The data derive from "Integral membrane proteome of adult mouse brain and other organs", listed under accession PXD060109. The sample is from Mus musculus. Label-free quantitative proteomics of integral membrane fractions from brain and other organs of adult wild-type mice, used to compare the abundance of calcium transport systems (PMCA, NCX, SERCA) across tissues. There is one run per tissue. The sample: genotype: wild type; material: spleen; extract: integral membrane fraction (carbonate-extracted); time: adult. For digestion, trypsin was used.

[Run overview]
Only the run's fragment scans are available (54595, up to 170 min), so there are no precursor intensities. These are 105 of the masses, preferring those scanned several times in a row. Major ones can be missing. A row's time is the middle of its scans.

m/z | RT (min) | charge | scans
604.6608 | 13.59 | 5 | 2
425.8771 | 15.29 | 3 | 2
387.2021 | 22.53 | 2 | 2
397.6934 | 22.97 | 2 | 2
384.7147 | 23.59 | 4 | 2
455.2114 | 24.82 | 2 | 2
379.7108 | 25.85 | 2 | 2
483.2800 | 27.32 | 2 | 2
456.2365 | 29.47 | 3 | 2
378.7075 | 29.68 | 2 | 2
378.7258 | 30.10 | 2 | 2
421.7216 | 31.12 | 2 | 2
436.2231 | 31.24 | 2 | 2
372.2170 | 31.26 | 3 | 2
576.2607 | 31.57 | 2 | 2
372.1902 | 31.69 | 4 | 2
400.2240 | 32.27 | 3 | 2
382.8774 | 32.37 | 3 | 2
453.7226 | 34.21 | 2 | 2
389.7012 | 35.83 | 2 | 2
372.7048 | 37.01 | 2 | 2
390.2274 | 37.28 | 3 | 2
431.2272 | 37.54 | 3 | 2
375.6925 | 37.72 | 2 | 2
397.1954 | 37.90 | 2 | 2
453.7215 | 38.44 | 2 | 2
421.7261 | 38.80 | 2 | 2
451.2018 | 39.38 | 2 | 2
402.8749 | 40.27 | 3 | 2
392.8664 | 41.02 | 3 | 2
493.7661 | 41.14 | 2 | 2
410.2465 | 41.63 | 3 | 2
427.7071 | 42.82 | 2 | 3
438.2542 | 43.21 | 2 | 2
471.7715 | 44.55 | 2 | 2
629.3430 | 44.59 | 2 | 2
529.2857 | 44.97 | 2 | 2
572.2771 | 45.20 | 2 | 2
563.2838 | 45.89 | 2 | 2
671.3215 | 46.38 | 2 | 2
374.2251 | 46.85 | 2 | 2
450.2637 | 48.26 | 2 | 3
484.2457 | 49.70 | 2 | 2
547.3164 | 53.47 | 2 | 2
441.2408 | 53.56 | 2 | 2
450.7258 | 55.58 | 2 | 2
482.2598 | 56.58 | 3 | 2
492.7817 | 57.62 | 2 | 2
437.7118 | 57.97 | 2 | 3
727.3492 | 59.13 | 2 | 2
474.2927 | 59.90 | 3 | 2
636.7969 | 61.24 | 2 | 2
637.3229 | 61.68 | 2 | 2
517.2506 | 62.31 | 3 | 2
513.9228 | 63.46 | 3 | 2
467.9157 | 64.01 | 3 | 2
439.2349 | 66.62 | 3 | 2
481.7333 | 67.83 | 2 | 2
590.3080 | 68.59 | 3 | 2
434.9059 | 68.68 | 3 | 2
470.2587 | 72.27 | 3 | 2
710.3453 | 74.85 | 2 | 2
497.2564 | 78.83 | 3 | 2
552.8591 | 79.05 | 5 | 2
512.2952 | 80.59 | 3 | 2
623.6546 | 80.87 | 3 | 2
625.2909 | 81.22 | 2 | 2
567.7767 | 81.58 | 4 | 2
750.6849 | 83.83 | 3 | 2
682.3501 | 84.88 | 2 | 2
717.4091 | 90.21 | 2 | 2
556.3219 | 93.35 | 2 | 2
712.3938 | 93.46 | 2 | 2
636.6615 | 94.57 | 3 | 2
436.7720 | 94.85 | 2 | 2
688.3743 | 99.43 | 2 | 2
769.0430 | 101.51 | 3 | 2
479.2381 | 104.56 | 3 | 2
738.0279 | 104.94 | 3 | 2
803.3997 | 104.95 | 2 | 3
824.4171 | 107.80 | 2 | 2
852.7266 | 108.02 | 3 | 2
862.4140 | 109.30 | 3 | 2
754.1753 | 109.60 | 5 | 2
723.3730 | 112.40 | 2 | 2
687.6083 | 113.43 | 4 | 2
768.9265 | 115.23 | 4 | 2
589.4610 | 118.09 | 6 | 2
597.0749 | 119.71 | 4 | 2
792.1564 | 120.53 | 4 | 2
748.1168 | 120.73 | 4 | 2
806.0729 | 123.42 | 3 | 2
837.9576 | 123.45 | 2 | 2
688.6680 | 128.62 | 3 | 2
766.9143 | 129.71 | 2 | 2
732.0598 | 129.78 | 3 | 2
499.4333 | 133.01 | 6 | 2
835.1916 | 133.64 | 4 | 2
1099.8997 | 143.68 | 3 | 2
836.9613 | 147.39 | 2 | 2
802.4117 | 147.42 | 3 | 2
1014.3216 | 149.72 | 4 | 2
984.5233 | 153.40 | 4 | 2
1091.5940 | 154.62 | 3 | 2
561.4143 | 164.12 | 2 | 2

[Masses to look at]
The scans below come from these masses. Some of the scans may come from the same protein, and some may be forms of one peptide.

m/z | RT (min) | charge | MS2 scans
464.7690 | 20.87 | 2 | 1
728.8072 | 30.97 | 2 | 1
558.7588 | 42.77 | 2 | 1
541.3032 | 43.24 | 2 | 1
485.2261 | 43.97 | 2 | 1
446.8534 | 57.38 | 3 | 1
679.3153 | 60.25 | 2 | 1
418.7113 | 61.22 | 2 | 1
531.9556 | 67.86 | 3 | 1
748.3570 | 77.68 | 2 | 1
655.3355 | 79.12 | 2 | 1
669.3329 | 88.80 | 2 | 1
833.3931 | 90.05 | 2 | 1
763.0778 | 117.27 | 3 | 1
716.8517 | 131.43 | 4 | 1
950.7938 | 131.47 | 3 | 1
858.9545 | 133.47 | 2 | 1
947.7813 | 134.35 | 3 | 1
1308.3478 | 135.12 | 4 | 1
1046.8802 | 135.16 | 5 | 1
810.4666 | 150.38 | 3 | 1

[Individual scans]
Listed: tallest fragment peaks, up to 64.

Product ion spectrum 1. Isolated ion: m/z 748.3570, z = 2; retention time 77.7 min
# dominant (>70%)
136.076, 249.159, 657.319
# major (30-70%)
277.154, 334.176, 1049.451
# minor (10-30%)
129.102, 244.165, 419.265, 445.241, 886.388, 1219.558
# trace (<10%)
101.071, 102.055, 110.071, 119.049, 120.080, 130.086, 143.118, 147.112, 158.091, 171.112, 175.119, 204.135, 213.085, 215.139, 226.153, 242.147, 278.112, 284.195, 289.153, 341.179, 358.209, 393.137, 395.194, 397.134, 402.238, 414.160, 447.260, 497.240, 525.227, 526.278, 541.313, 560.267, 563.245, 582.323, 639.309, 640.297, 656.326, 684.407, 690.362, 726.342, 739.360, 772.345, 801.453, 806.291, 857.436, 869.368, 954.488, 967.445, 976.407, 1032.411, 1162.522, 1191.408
Explained peaks: no assignments
Likeliest peptide: unknown

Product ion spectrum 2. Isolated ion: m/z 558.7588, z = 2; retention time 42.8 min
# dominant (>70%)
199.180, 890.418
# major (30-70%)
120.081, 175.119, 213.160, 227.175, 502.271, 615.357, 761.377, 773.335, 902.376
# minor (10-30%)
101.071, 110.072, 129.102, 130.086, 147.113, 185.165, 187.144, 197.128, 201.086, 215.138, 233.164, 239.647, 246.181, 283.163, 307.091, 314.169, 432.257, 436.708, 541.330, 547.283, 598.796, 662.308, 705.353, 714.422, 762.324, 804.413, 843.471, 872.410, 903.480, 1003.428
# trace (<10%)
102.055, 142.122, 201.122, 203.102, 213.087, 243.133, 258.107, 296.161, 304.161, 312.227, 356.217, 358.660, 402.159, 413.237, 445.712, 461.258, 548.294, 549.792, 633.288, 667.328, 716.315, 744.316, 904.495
Explained peaks: 175.119 [y1 +R], 283.163 [y4 2+ +SFR], 716.315 [y5 +C[+47.9847]], 358.660 [y5 2+], 773.335 [y6 +G], 902.376 [y7 +E], 1003.428 [y8 +T], 215.138 [b2 +LT], 461.258 [y3-NH3], 548.294 [y4-NH3], 197.128 [b2-H2O], 187.144 [a2], 102.055 [imm(E)], 120.081 [imm(F)]
Likeliest peptide: LTEGC[+47.9847]SFRR
Estimated confidence: very likely, 90%
From: Small ribosomal subunit protein eS27-like (Rps27l, Q6ZWY3) (or a close relative)

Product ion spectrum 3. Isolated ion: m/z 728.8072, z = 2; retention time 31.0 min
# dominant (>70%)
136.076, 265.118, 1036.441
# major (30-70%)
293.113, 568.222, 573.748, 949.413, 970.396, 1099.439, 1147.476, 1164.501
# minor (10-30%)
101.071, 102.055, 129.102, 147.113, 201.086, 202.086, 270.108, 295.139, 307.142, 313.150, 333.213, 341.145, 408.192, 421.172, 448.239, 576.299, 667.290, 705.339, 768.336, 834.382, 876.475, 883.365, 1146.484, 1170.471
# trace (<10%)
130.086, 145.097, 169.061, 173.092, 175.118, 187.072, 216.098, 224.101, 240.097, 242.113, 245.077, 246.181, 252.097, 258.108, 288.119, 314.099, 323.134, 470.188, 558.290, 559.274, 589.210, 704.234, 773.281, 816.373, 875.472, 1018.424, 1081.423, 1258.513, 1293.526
Explained peaks: 147.113 [y1 +K], 246.181 [y2 +V], 333.213 [y3 +S], 448.239 [y4 +D], 576.299 [y5 +Q], 705.339 [y6 +E], 834.382 [y7 +E], 949.413 [y8 +D], 1036.441 [y9 +S], 1164.501 [y10 +Q], 293.113 [b2 +YE], 421.172 [b3 +Q], 129.102 [y1-H2O], 130.086 [y1-NH3], 558.290 [y5-H2O], 559.274 [y5-NH3], 816.373 [y7-H2O], 1018.424 [y9-H2O], 1146.484 [y10-H2O], 1147.476 [y10-NH3], 573.748 [y10-H2O 2+], 265.118 [a2], 216.098 [int QS], 240.097 [int EQ-H2O], 245.077 [int DE], 258.108 [int EQ], 101.071 [imm(Q)], 102.055 [imm(E)], 136.076 [imm(Y)]
Likeliest peptide: YEQSDEEQDSVK
Estimated confidence: near certain, 99%
From: Putative lipid scramblase CLPTM1 (Clptm1, Q8VBZ3)

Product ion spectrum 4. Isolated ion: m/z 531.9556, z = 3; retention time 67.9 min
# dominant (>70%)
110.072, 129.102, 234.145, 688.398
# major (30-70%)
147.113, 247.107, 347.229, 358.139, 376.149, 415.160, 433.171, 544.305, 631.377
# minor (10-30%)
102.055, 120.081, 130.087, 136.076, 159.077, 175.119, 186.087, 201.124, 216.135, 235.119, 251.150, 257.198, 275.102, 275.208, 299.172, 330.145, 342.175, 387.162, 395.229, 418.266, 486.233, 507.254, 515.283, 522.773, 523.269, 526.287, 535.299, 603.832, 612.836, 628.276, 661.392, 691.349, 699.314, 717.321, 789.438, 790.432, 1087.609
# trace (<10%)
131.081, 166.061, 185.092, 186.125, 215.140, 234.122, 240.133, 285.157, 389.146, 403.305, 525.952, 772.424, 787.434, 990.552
Explained peaks: 147.113 [y1 +K], 275.208 [y2 +K], 403.305 [y3 +K], 661.392 [y5 +EE], 790.432 [y6 +E], 990.552 [y8 +SL], 1087.609 [y9 +P], 544.305 [y9 2+], 612.836 [y10 2+ +H], 507.254 [b4], 691.349 [b6 +PS], 129.102 [y1-H2O], 130.087 [y1-NH3], 257.198 [y2-H2O], 772.424 [y6-H2O], 535.299 [y9-H2O 2+], 603.832 [y10-H2O 2+], 525.952 [precursor-H2O 3+], 526.287 [precursor-NH3 3+], 515.283 [int EEKK], 102.055 [imm(E)], 110.072 [imm(H)]
Likeliest peptide: [+27.9949]-DLLHPSLEEEKKK
Estimated confidence: toss-up, 60%
From: Small ribosomal subunit protein eS27-like (Rps27l, Q6ZWY3), if the peptide is right

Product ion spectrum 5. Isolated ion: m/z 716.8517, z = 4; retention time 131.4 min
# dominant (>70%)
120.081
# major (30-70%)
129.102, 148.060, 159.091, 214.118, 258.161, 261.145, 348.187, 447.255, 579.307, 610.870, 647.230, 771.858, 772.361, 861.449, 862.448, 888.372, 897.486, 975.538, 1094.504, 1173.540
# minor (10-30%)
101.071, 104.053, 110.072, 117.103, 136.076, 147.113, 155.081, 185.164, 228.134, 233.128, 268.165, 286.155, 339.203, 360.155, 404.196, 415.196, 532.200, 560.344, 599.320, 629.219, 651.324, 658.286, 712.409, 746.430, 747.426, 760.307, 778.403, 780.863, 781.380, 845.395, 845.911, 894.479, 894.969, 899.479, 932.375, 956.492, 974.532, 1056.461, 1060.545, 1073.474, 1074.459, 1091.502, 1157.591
Explained peaks: no assignments
Likeliest peptide: none found

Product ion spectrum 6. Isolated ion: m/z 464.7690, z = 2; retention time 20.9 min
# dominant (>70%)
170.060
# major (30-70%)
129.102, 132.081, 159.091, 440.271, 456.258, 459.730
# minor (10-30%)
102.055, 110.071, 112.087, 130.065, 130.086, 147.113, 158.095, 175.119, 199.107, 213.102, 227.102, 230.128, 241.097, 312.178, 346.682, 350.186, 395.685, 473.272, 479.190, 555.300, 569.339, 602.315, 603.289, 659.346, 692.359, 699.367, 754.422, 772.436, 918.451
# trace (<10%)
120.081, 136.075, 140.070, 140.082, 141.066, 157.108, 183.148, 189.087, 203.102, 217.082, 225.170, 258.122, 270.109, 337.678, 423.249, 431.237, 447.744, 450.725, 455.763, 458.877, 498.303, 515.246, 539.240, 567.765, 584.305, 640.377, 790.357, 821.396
Explained peaks: 175.119 [y1 +R], 431.237 [y4 +AAN], 659.346 [y6 +VE], 772.436 [y7 +I], 498.303 [b4], 569.339 [b5 +A], 640.377 [b6 +A], 754.422 [b7 +N], 157.108 [y1-H2O], 158.095 [y1-NH3], 312.178 [b6-NH3 2+], 455.763 [precursor-H2O 2+], 456.258 [precursor-NH3 2+], 102.055 [imm(E)], 112.087 [imm(R-NH3)]
Likeliest peptide: RIVEAANR
Estimated confidence: near certain, 99%
From: NADH dehydrogenase [ubiquinone] 1 alpha subcomplex assembly factor 2 (Ndufaf2, Q59J78)

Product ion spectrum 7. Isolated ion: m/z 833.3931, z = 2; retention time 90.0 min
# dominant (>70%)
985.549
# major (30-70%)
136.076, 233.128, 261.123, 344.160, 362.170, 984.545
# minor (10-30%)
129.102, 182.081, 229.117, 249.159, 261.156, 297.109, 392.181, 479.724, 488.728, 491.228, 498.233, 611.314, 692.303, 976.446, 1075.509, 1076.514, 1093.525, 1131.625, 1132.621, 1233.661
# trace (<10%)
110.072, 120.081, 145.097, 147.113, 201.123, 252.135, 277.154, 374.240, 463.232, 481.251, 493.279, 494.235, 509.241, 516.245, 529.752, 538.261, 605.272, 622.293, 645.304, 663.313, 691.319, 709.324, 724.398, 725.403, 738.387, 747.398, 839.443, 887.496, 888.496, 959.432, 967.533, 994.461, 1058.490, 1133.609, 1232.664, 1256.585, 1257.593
Explained peaks: 182.081 [y1 +Y], 297.109 [y2 +D], 494.235 [b4], 622.293 [b5 +Q], 709.324 [b6 +S], 994.461 [b9 +PST], 1093.525 [b10 +V], 1256.585 [b11 +Y], 392.181 [y3-H2O], 605.272 [b5-NH3], 691.319 [b6-H2O], 692.303 [b6-NH3], 976.446 [b9-H2O], 488.728 [b9-H2O 2+], 1075.509 [b10-H2O], 538.261 [b10-H2O 2+], 110.072 [imm(H)], 136.076 [imm(Y)], 1076.514 [b10-H2O 13C], 1257.593 [b11 13C]
Likeliest peptide: QDLHQSPSTVYLDY
Estimated confidence: near certain, 99%
From: Macrosialin (Cd68, P31996)

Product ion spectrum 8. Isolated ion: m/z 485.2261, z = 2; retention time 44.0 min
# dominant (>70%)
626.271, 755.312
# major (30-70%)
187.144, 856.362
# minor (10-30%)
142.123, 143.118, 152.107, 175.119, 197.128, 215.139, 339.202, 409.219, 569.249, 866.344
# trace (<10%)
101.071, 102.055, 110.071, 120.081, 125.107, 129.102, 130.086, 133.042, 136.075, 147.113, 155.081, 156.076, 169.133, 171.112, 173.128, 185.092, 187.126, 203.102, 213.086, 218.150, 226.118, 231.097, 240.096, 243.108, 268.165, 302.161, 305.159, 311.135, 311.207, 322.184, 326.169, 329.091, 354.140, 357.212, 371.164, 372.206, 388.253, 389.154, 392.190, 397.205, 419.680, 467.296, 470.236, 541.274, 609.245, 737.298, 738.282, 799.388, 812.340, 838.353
Against scan 2, the neutral mass is about 147.07 Da lighter. Shared peaks include that scan's b2 and y1. Shifted by that mass: that scan's y5 to 569.249 (y4 here), y6 to 626.271 (y5 here), y7 to 755.312 (y6 here), y8 to 856.362 (y7 here).
Explained peaks: 175.119 [y1 +R], 322.184 [y2 +F], 409.219 [y3 +S], 569.249 [y4 +C[+57.0215]], 626.271 [y5 +G], 755.312 [y6 +E], 856.362 [y7 +T], 215.139 [b2 +LT], 305.159 [y2-NH3], 392.190 [y3-NH3], 609.245 [y5-NH3], 737.298 [y6-H2O], 738.282 [y6-NH3], 838.353 [y7-H2O], 419.680 [y7-H2O 2+], 197.128 [b2-H2O], 326.169 [b3-H2O], 187.144 [a2], 203.102 [int TE-CO], 213.086 [int TE-H2O], 231.097 [int TE], 102.055 [imm(E)], 120.081 [imm(F)], 133.042 [imm(C(cam))]
Likeliest peptide: LTEGC[+57.0215]SFR
Estimated confidence: near certain, 99%
From: Small ribosomal subunit protein eS27-like (Rps27l, Q6ZWY3) (or a close relative)

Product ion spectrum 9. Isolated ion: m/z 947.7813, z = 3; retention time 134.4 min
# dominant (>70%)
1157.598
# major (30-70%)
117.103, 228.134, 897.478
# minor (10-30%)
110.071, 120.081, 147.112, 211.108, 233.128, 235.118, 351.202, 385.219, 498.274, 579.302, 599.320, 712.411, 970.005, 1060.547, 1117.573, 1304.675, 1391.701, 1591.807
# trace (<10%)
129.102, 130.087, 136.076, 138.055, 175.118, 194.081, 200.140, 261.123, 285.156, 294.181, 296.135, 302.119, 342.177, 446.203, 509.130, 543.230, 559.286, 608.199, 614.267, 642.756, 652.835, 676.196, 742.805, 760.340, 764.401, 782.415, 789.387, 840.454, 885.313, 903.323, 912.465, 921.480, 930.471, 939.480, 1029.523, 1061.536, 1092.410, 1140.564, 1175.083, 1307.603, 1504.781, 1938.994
Explained peaks: 147.112 [y1 +K], 294.181 [y2 +F], 351.202 [y3 +G], 498.274 [y4 +F], 599.320 [y5 +T], 840.454 [y7 +QL], 897.478 [y8 +G], 1060.547 [y9 +Y], 1157.598 [y10 +P], 579.302 [y10 2+], 1304.675 [y11 +F], 652.835 [y11 2+], 1391.701 [y12 +S], 1504.781 [y13 +L], 1591.807 [y14 +S], 921.480 [y16 2+ +HL], 1938.994 [y17 +P], 970.005 [y17 2+], 1117.573 [y20 2+ +GTH], 1175.083 [y21 2+ +D], 1307.603 [y24 2+ +GGC[+47.9847]], 228.134 [b2 +VQ], 285.156 [b3 +G], 342.177 [b4 +G], 608.199 [b6 +C[+47.9847]D], 903.323 [b9 +GTH], 129.102 [y1-H2O], 130.087 [y1-NH3], 1140.564 [y10-NH3], 1029.523 [y18-H2O 2+], 211.108 [b2-NH3], 885.313 [b9-H2O], 760.340 [b15-H2O 2+], 200.140 [a2], 233.128 [int PY-CO], 235.118 [int HP], 261.123 [int PY], 296.135 [int GTH], 446.203 [int PYGQ], 559.286 [int PYGQL], 110.071 [imm(H)], 120.081 [imm(F)], 136.076 [imm(Y)]
Likeliest peptide: VQGGC[+47.9847]DGTHPHLSLSFPYGQLTFGFK
Estimated confidence: very likely, 90%
From: Macrosialin (Cd68, P31996)

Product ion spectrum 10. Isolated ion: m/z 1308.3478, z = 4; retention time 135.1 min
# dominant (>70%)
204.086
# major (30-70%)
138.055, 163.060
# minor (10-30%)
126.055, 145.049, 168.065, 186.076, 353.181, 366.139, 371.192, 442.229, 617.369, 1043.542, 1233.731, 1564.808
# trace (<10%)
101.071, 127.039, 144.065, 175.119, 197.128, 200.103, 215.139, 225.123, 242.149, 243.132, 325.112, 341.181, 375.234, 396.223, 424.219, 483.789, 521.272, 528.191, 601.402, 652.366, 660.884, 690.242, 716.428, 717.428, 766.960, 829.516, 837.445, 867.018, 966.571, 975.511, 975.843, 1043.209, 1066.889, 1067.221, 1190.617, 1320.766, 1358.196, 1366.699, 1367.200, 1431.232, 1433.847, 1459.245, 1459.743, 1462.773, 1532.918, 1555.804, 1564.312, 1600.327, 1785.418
Explained peaks: no assignments
Likeliest peptide: none found

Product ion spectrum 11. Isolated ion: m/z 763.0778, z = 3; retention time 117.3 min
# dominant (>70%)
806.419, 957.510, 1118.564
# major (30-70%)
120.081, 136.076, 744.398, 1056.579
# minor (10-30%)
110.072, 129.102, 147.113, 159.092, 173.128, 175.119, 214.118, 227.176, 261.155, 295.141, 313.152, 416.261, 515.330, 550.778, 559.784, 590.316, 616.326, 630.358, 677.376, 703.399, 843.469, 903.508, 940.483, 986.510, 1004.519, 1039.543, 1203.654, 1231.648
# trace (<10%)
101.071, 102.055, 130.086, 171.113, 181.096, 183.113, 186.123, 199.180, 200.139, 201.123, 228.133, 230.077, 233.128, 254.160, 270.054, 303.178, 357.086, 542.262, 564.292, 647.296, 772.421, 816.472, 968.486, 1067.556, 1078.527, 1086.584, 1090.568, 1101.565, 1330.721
Explained peaks: 175.119 [y1 +R], 303.178 [y2 +Q], 416.261 [y3 +I], 515.330 [y4 +V], 630.358 [y5 +D], 744.398 [y6 +N], 843.469 [y7 +V], 957.510 [y8 +N], 1056.579 [y9 +V], 254.160 [b2 +RP], 564.292 [b4 +FY], 677.376 [b5 +I], 806.419 [b6 +E], 1004.519 [b8 +PT], 1118.564 [b9 +N], 559.784 [b9 2+], 1231.648 [b10 +I], 616.326 [b10 2+], 1330.721 [b11 +V], 772.421 [b13 2+ +NV], 940.483 [y8-NH3], 1039.543 [y9-NH3], 986.510 [b8-H2O], 550.778 [b9-H2O 2+], 1090.568 [a9], 1203.654 [a10], 186.123 [int VN-CO], 200.139 [int NI-CO], 214.118 [int VN], 228.133 [int NI], 230.077 [int ND], 295.141 [int PTN-H2O], 313.152 [int PTN], 101.071 [imm(Q)], 102.055 [imm(E)], 120.081 [imm(F)], 136.076 [imm(Y)]
Likeliest peptide: RPFYIEPTNIVNVNDVIQR
Estimated confidence: near certain, 99%
From: Neutral amino acid transporter 9 (Slc38a9, Q8BGD6)

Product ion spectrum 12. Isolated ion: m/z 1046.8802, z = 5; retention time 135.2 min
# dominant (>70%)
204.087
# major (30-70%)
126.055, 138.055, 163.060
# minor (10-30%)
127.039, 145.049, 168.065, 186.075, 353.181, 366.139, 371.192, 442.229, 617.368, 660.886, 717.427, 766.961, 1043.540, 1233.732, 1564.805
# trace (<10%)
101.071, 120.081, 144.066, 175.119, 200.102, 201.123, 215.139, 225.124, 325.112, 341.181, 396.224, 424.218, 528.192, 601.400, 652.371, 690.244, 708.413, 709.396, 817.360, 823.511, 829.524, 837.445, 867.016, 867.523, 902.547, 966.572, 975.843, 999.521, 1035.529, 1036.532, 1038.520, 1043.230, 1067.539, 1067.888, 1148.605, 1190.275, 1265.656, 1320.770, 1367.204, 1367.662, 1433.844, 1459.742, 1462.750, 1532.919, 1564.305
Explained peaks: no assignments
Likeliest peptide: no peptide assigned

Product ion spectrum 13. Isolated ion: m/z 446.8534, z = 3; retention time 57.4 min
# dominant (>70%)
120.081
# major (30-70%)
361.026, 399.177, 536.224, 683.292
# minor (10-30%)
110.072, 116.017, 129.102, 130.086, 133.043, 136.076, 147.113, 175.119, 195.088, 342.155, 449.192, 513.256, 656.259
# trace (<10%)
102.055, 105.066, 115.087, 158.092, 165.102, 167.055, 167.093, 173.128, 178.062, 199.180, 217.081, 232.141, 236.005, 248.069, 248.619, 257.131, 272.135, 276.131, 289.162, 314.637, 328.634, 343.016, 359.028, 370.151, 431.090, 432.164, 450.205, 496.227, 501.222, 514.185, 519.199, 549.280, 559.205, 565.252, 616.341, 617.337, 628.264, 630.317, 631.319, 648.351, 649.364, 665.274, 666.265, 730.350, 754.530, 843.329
Explained peaks: 175.119 [y1 +R], 289.162 [y2 +N], 449.192 [y3 +C[+57.0215]], 536.224 [y4 +S], 683.292 [y5 +F], 843.329 [y6 +C[+57.0215]], 195.088 [b2 +GH], 342.155 [b3 +F], 399.177 [b4 +G], 496.227 [b5 +P], 248.619 [b5 2+], 656.259 [b6 +C[+57.0215]], 328.634 [b6 2+], 158.092 [y1-NH3], 272.135 [y2-NH3], 432.164 [y3-NH3], 519.199 [y4-NH3], 666.265 [y5-NH3], 167.093 [a2], 628.264 [a6], 248.069 [int SC[+57.0215]], 110.072 [imm(H)], 120.081 [imm(F)], 133.043 [imm(C(cam))]
Likeliest peptide: GHFGPC[+57.0215]FSC[+57.0215]NR
Estimated confidence: near certain, 99%
From: Macrosialin (Cd68, P31996)

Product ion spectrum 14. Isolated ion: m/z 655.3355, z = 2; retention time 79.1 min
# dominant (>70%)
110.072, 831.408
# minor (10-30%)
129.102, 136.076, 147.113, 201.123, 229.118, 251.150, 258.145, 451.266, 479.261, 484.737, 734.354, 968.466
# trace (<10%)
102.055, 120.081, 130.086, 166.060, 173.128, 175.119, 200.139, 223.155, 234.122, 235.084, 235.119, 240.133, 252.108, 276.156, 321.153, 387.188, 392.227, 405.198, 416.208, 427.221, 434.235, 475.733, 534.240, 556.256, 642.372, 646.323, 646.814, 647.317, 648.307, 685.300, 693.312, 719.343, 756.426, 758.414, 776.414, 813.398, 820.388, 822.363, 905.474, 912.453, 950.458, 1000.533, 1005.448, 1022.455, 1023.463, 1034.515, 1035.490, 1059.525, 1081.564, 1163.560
Explained peaks: 147.113 [y1 +K], 276.156 [y2 +E], 405.198 [y3 +E], 534.240 [y4 +E], 647.317 [y5 +L], 734.354 [y6 +S], 831.408 [y7 +P], 416.208 [y7 2+], 968.466 [y8 +H], 484.737 [y8 2+], 229.118 [b2 +DL], 479.261 [b4 +LH], 905.474 [b8], 1034.515 [b9 +E], 1163.560 [b10 +E], 129.102 [y1-H2O], 130.086 [y1-NH3], 258.145 [y2-H2O], 387.188 [y3-H2O], 813.398 [y7-H2O], 950.458 [y8-H2O], 475.733 [y8-H2O 2+], 758.414 [b7-H2O], 201.123 [a2], 451.266 [a4], 646.323 [precursor-H2O 2+], 223.155 [int LH-CO], 235.119 [int HP], 251.150 [int LH], 427.221 [int PSLE], 556.256 [int PSLEE], 685.300 [int PSLEEE], 102.055 [imm(E)], 110.072 [imm(H)]
Likeliest peptide: DLLHPSLEEEK
Estimated confidence: near certain, 99%
From: Small ribosomal subunit protein eS27-like (Rps27l, Q6ZWY3)

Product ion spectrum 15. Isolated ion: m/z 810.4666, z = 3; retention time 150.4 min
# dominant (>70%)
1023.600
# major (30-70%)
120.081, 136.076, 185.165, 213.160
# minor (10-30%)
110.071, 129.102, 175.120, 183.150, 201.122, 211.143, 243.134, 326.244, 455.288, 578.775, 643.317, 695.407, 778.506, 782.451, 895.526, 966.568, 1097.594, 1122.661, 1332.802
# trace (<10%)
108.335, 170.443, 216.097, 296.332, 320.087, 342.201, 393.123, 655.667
Explained peaks: 175.120 [y1 +R], 782.451 [y6], 895.526 [y7 +L], 966.568 [y8 +A], 1023.600 [y9 +G], 1122.661 [y10 +V], 1332.802 [y12 +PL], 213.160 [b2 +VI], 326.244 [b3 +L], 455.288 [b4 +E], 778.506 [b7 +PLI], 1097.594 [b10 +GDM[+15.9949]], 185.165 [a2], 183.150 [int PL-CO], 201.122 [int LS], 211.143 [int PL], 243.134 [int LE], 120.081 [imm(F)]
Likeliest peptide: VILEPLIGDM[+15.9949]PLVGALSIFFLR
Estimated confidence: near certain, 99%
From: Extended synaptotagmin-2 (Esyt2, Q3TZZ7)

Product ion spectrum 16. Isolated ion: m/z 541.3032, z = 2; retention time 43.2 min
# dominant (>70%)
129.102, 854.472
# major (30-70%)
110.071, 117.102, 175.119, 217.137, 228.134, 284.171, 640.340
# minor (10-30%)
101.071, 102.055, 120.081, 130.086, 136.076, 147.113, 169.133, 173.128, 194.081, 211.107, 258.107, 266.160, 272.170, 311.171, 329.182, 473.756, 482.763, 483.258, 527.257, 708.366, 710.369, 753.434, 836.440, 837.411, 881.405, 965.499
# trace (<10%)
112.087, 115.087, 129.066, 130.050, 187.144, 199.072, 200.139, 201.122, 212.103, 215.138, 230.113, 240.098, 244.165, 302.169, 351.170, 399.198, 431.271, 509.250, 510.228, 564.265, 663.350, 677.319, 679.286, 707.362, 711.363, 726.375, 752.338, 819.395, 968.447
Explained peaks: 147.113 [y1 +K], 284.171 [y2 +H], 399.198 [y3 +D], 527.257 [y4 +Q], 640.340 [y5 +L], 854.472 [y7 +TL], 228.134 [b2 +VQ], 329.182 [b3 +T], 129.102 [y1-H2O], 130.086 [y1-NH3], 266.160 [y2-H2O], 509.250 [y4-H2O], 510.228 [y4-NH3], 965.499 [y8-NH3], 482.763 [y8-H2O 2+], 483.258 [y8-NH3 2+], 211.107 [b2-NH3], 311.171 [b3-H2O], 200.139 [a2], 187.144 [int TL-CO], 212.103 [int QT-H2O], 215.138 [int TL], 230.113 [int QT], 101.071 [imm(Q)], 110.071 [imm(H)]
Likeliest peptide: VQTLLQDHK
Estimated confidence: near certain, 99%
From: Mitochondrial nicotinamide adenine dinucleotide transporter SLC25A51 (Slc25a51, Q5HZI9)

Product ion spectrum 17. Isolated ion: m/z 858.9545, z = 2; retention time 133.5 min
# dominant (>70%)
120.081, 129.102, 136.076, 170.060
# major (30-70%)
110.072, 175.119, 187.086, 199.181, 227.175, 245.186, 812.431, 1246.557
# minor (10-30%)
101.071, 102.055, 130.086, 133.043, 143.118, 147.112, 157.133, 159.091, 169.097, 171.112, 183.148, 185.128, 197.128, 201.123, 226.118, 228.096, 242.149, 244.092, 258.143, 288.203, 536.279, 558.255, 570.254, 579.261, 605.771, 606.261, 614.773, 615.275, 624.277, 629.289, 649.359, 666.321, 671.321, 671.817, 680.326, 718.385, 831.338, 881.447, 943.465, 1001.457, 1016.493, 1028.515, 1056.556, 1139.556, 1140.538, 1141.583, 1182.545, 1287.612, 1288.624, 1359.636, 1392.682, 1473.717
Explained peaks: 245.186 [y2 +IL], 558.255 [b5], 629.289 [b6 +A], 831.338 [b8 +SD], 1001.457 [b10 +GL], 1246.557 [b13 +SSA], 1359.636 [b14 +L], 680.326 [b14 2+], 227.175 [y2-H2O], 579.261 [b12-H2O 2+], 614.773 [b13-H2O 2+], 615.275 [b13-NH3 2+], 671.321 [b14-H2O 2+], 671.817 [b14-NH3 2+], 101.071 [imm(Q)]
Likeliest peptide: ADKDQASDGLSSALLIL
Estimated confidence: very likely, 90%
From: Extended synaptotagmin-2 (Esyt2, Q3TZZ7)

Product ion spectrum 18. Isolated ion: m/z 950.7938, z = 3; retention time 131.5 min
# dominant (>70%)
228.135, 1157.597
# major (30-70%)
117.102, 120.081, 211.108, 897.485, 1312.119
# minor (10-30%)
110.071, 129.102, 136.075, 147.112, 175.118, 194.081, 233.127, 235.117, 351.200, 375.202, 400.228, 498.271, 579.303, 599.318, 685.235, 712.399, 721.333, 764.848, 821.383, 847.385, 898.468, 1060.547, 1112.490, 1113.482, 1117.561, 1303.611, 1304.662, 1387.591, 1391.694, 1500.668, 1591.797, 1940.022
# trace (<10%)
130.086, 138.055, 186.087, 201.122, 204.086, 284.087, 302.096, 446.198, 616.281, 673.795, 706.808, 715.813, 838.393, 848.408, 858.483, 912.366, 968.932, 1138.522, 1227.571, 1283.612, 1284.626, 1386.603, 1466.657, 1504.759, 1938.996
Compared with scan 9, the neutral mass is about 9.04 Da heavier. Recurring here: that scan's y10, y10 2+, y11, y12, y13, y14, y17 and y20 2+. Moved by the same mass, divided by the ion's charge: scan 9's b9 to 912.366, y24 2+ to 1312.119.
Explained peaks: 147.112 [y1 +K], 351.200 [y3 +GF], 498.271 [y4 +F], 599.318 [y5 +T], 712.399 [y6 +L], 897.485 [y8 +GQ], 1060.547 [y9 +Y], 1157.597 [y10 +P], 579.303 [y10 2+], 1304.662 [y11 +F], 1391.694 [y12 +S], 1504.759 [y13 +L], 1591.797 [y14 +S], 1938.996 [y17 +PHL], 1117.561 [y20 2+ +GTH], 1283.612 [y23 2+ +GC[+57.0215]D], 1312.119 [y24 2+ +G], 228.135 [b2 +VQ], 912.366 [b9], 673.795 [b13 2+], 847.385 [b16 2+ +LSF], 129.102 [y1-H2O], 130.086 [y1-NH3], 1303.611 [y24-NH3 2+], 211.108 [b2-NH3], 721.333 [b14-H2O 2+], 764.848 [b15-H2O 2+], 838.393 [b16-H2O 2+], 968.932 [b18-NH3 2+], 186.087 [int QG], 201.122 [int LS], 235.117 [int HP], 110.071 [imm(H)], 120.081 [imm(F)], 136.075 [imm(Y)]
Likeliest peptide: VQGGC[+57.0215]DGTHPHLSLSFPYGQLTFGFK
Estimated confidence: near certain, 99%
From: Macrosialin (Cd68, P31996)

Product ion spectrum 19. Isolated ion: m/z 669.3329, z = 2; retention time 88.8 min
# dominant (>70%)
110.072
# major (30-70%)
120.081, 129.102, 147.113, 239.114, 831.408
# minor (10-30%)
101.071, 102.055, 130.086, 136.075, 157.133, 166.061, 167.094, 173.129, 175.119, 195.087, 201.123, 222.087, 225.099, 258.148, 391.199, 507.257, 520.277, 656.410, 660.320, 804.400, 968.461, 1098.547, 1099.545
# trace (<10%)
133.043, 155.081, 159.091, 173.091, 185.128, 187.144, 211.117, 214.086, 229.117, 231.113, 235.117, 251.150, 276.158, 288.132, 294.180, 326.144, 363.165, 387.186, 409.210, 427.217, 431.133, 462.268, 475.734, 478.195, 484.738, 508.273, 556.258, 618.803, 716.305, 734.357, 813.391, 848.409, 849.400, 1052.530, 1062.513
Explained peaks: 147.113 [y1 +K], 276.158 [y2 +E], 734.357 [y6], 831.408 [y7 +P], 968.461 [y8 +H], 484.738 [y8 2+], 507.257 [b4], 1062.513 [b9], 129.102 [y1-H2O], 130.086 [y1-NH3], 258.148 [y2-H2O], 387.186 [y3-H2O], 813.391 [y7-H2O], 475.734 [y8-H2O 2+], 229.117 [a2], 660.320 [precursor-H2O 2+], 427.217 [int PSLE], 556.258 [int PSLEE], 102.055 [imm(E)], 110.072 [imm(H)]
Likeliest peptide: [+27.9949]-DLLHPSLEEEK
Estimated confidence: toss-up, 45%
From: Small ribosomal subunit protein eS27-like (Rps27l, Q6ZWY3), if the peptide is right

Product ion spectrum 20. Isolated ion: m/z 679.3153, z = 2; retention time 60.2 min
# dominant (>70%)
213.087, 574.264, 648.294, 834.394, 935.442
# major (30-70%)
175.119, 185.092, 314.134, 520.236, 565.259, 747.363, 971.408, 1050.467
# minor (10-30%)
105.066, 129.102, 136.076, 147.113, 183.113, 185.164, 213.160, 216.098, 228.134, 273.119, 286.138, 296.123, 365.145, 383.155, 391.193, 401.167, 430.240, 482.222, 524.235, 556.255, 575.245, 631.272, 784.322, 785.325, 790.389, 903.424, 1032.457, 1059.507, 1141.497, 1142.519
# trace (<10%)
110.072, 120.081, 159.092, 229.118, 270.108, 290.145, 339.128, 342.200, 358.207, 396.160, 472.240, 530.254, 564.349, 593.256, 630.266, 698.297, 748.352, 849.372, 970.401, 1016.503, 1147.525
Explained peaks: 175.119 [y1 +R], 290.145 [y2 +D], 391.193 [y3 +T], 520.236 [y4 +E], 648.294 [y5 +Q], 747.363 [y6 +V], 834.394 [y7 +S], 935.442 [y8 +T], 1050.467 [y9 +D], 1147.525 [y10 +P], 574.264 [y10 2+], 524.235 [b5], 273.119 [y2-NH3], 631.272 [y5-NH3], 1032.457 [y9-H2O], 565.259 [y10-H2O 2+], 593.256 [b6-H2O], 183.113 [a2], 185.092 [int PD-CO], 213.087 [int PD], 228.134 [int VQ], 296.123 [int PDT-H2O], 314.134 [int PDT], 401.167 [int PDTS]
Likeliest peptide: [-17.0265]-QVPDTSVQETDR
Estimated confidence: near certain, 99%
From: ER membrane protein complex subunit 4 (Emc4, Q9CZX9)

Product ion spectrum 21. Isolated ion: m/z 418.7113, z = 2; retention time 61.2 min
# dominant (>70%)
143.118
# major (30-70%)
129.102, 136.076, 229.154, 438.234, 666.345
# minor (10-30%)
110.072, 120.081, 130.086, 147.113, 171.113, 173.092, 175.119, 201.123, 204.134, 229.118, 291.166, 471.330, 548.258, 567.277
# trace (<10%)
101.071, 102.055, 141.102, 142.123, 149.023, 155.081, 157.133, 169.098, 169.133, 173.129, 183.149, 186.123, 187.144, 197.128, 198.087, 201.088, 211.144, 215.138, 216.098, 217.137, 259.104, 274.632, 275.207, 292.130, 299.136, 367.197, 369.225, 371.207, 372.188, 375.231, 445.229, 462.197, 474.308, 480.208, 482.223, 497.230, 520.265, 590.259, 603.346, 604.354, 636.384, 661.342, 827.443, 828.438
Explained peaks: 229.154 [y2 +PL], 216.098 [b2 +QS], 480.208 [b4 +TY], 211.144 [y2-H2O], 198.087 [b2-H2O], 299.136 [b3-H2O], 462.197 [b4-H2O], 590.259 [b5-H2O], 101.071 [a1], 136.076 [imm(Y)]
Likeliest peptide: QSTYQPL
Estimated confidence: very likely, 90%
From: Macrosialin (Cd68, P31996)

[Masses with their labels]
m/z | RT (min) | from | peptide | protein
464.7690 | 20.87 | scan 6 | RIVEAANR | Ndufaf2
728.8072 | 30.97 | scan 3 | YEQSDEEQDSVK | Clptm1
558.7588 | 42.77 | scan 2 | LTEGC[+47.9847]SFRR | Rps27l (or a close relative)
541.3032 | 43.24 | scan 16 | VQTLLQDHK | Slc25a51
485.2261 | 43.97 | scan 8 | LTEGC[+57.0215]SFR | Rps27l (or a close relative)
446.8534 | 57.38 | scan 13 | GHFGPC[+57.0215]FSC[+57.0215]NR | Cd68
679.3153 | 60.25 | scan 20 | [-17.0265]-QVPDTSVQETDR | Emc4
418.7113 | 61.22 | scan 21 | QSTYQPL | Cd68
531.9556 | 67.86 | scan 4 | [+27.9949]-DLLHPSLEEEKKK (uncertain) | Rps27l, if the peptide is right
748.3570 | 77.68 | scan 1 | not assigned | -
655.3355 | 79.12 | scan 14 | DLLHPSLEEEK | Rps27l
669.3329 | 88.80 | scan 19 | [+27.9949]-DLLHPSLEEEK (only a guess) | Rps27l, if the peptide is right
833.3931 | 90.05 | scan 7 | QDLHQSPSTVYLDY | Cd68
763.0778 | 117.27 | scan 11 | RPFYIEPTNIVNVNDVIQR | Slc38a9
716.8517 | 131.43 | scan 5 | not assigned | -
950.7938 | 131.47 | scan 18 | VQGGC[+57.0215]DGTHPHLSLSFPYGQLTFGFK | Cd68
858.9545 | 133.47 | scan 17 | ADKDQASDGLSSALLIL | Esyt2
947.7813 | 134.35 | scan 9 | VQGGC[+47.9847]DGTHPHLSLSFPYGQLTFGFK | Cd68
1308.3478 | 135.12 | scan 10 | not assigned | -
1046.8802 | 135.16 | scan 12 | not assigned | -
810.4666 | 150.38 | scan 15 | VILEPLIGDM[+15.9949]PLVGALSIFFLR | Esyt2

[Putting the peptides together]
- Scans 2, 8 and 14: 3 peptides of Small ribosomal subunit protein eS27-like (Rps27l, Q6ZWY3). These scans cover residues 6-16 and 73-81 of its 84 residues. 2 of the peptides could also come from a close relative. Scans 4 and 19 may belong here too.
- Scans 7, 9, 13, 18 and 21: 4 peptides of Macrosialin (Cd68, P31996). These scans cover residues 173-212, 278-288 and 320-326 of its 326 residues.
- Scans 15 and 17: 2 peptides of Extended synaptotagmin-2 (Esyt2, Q3TZZ7). These scans cover residues 226-247 and 448-464 of its 845 residues.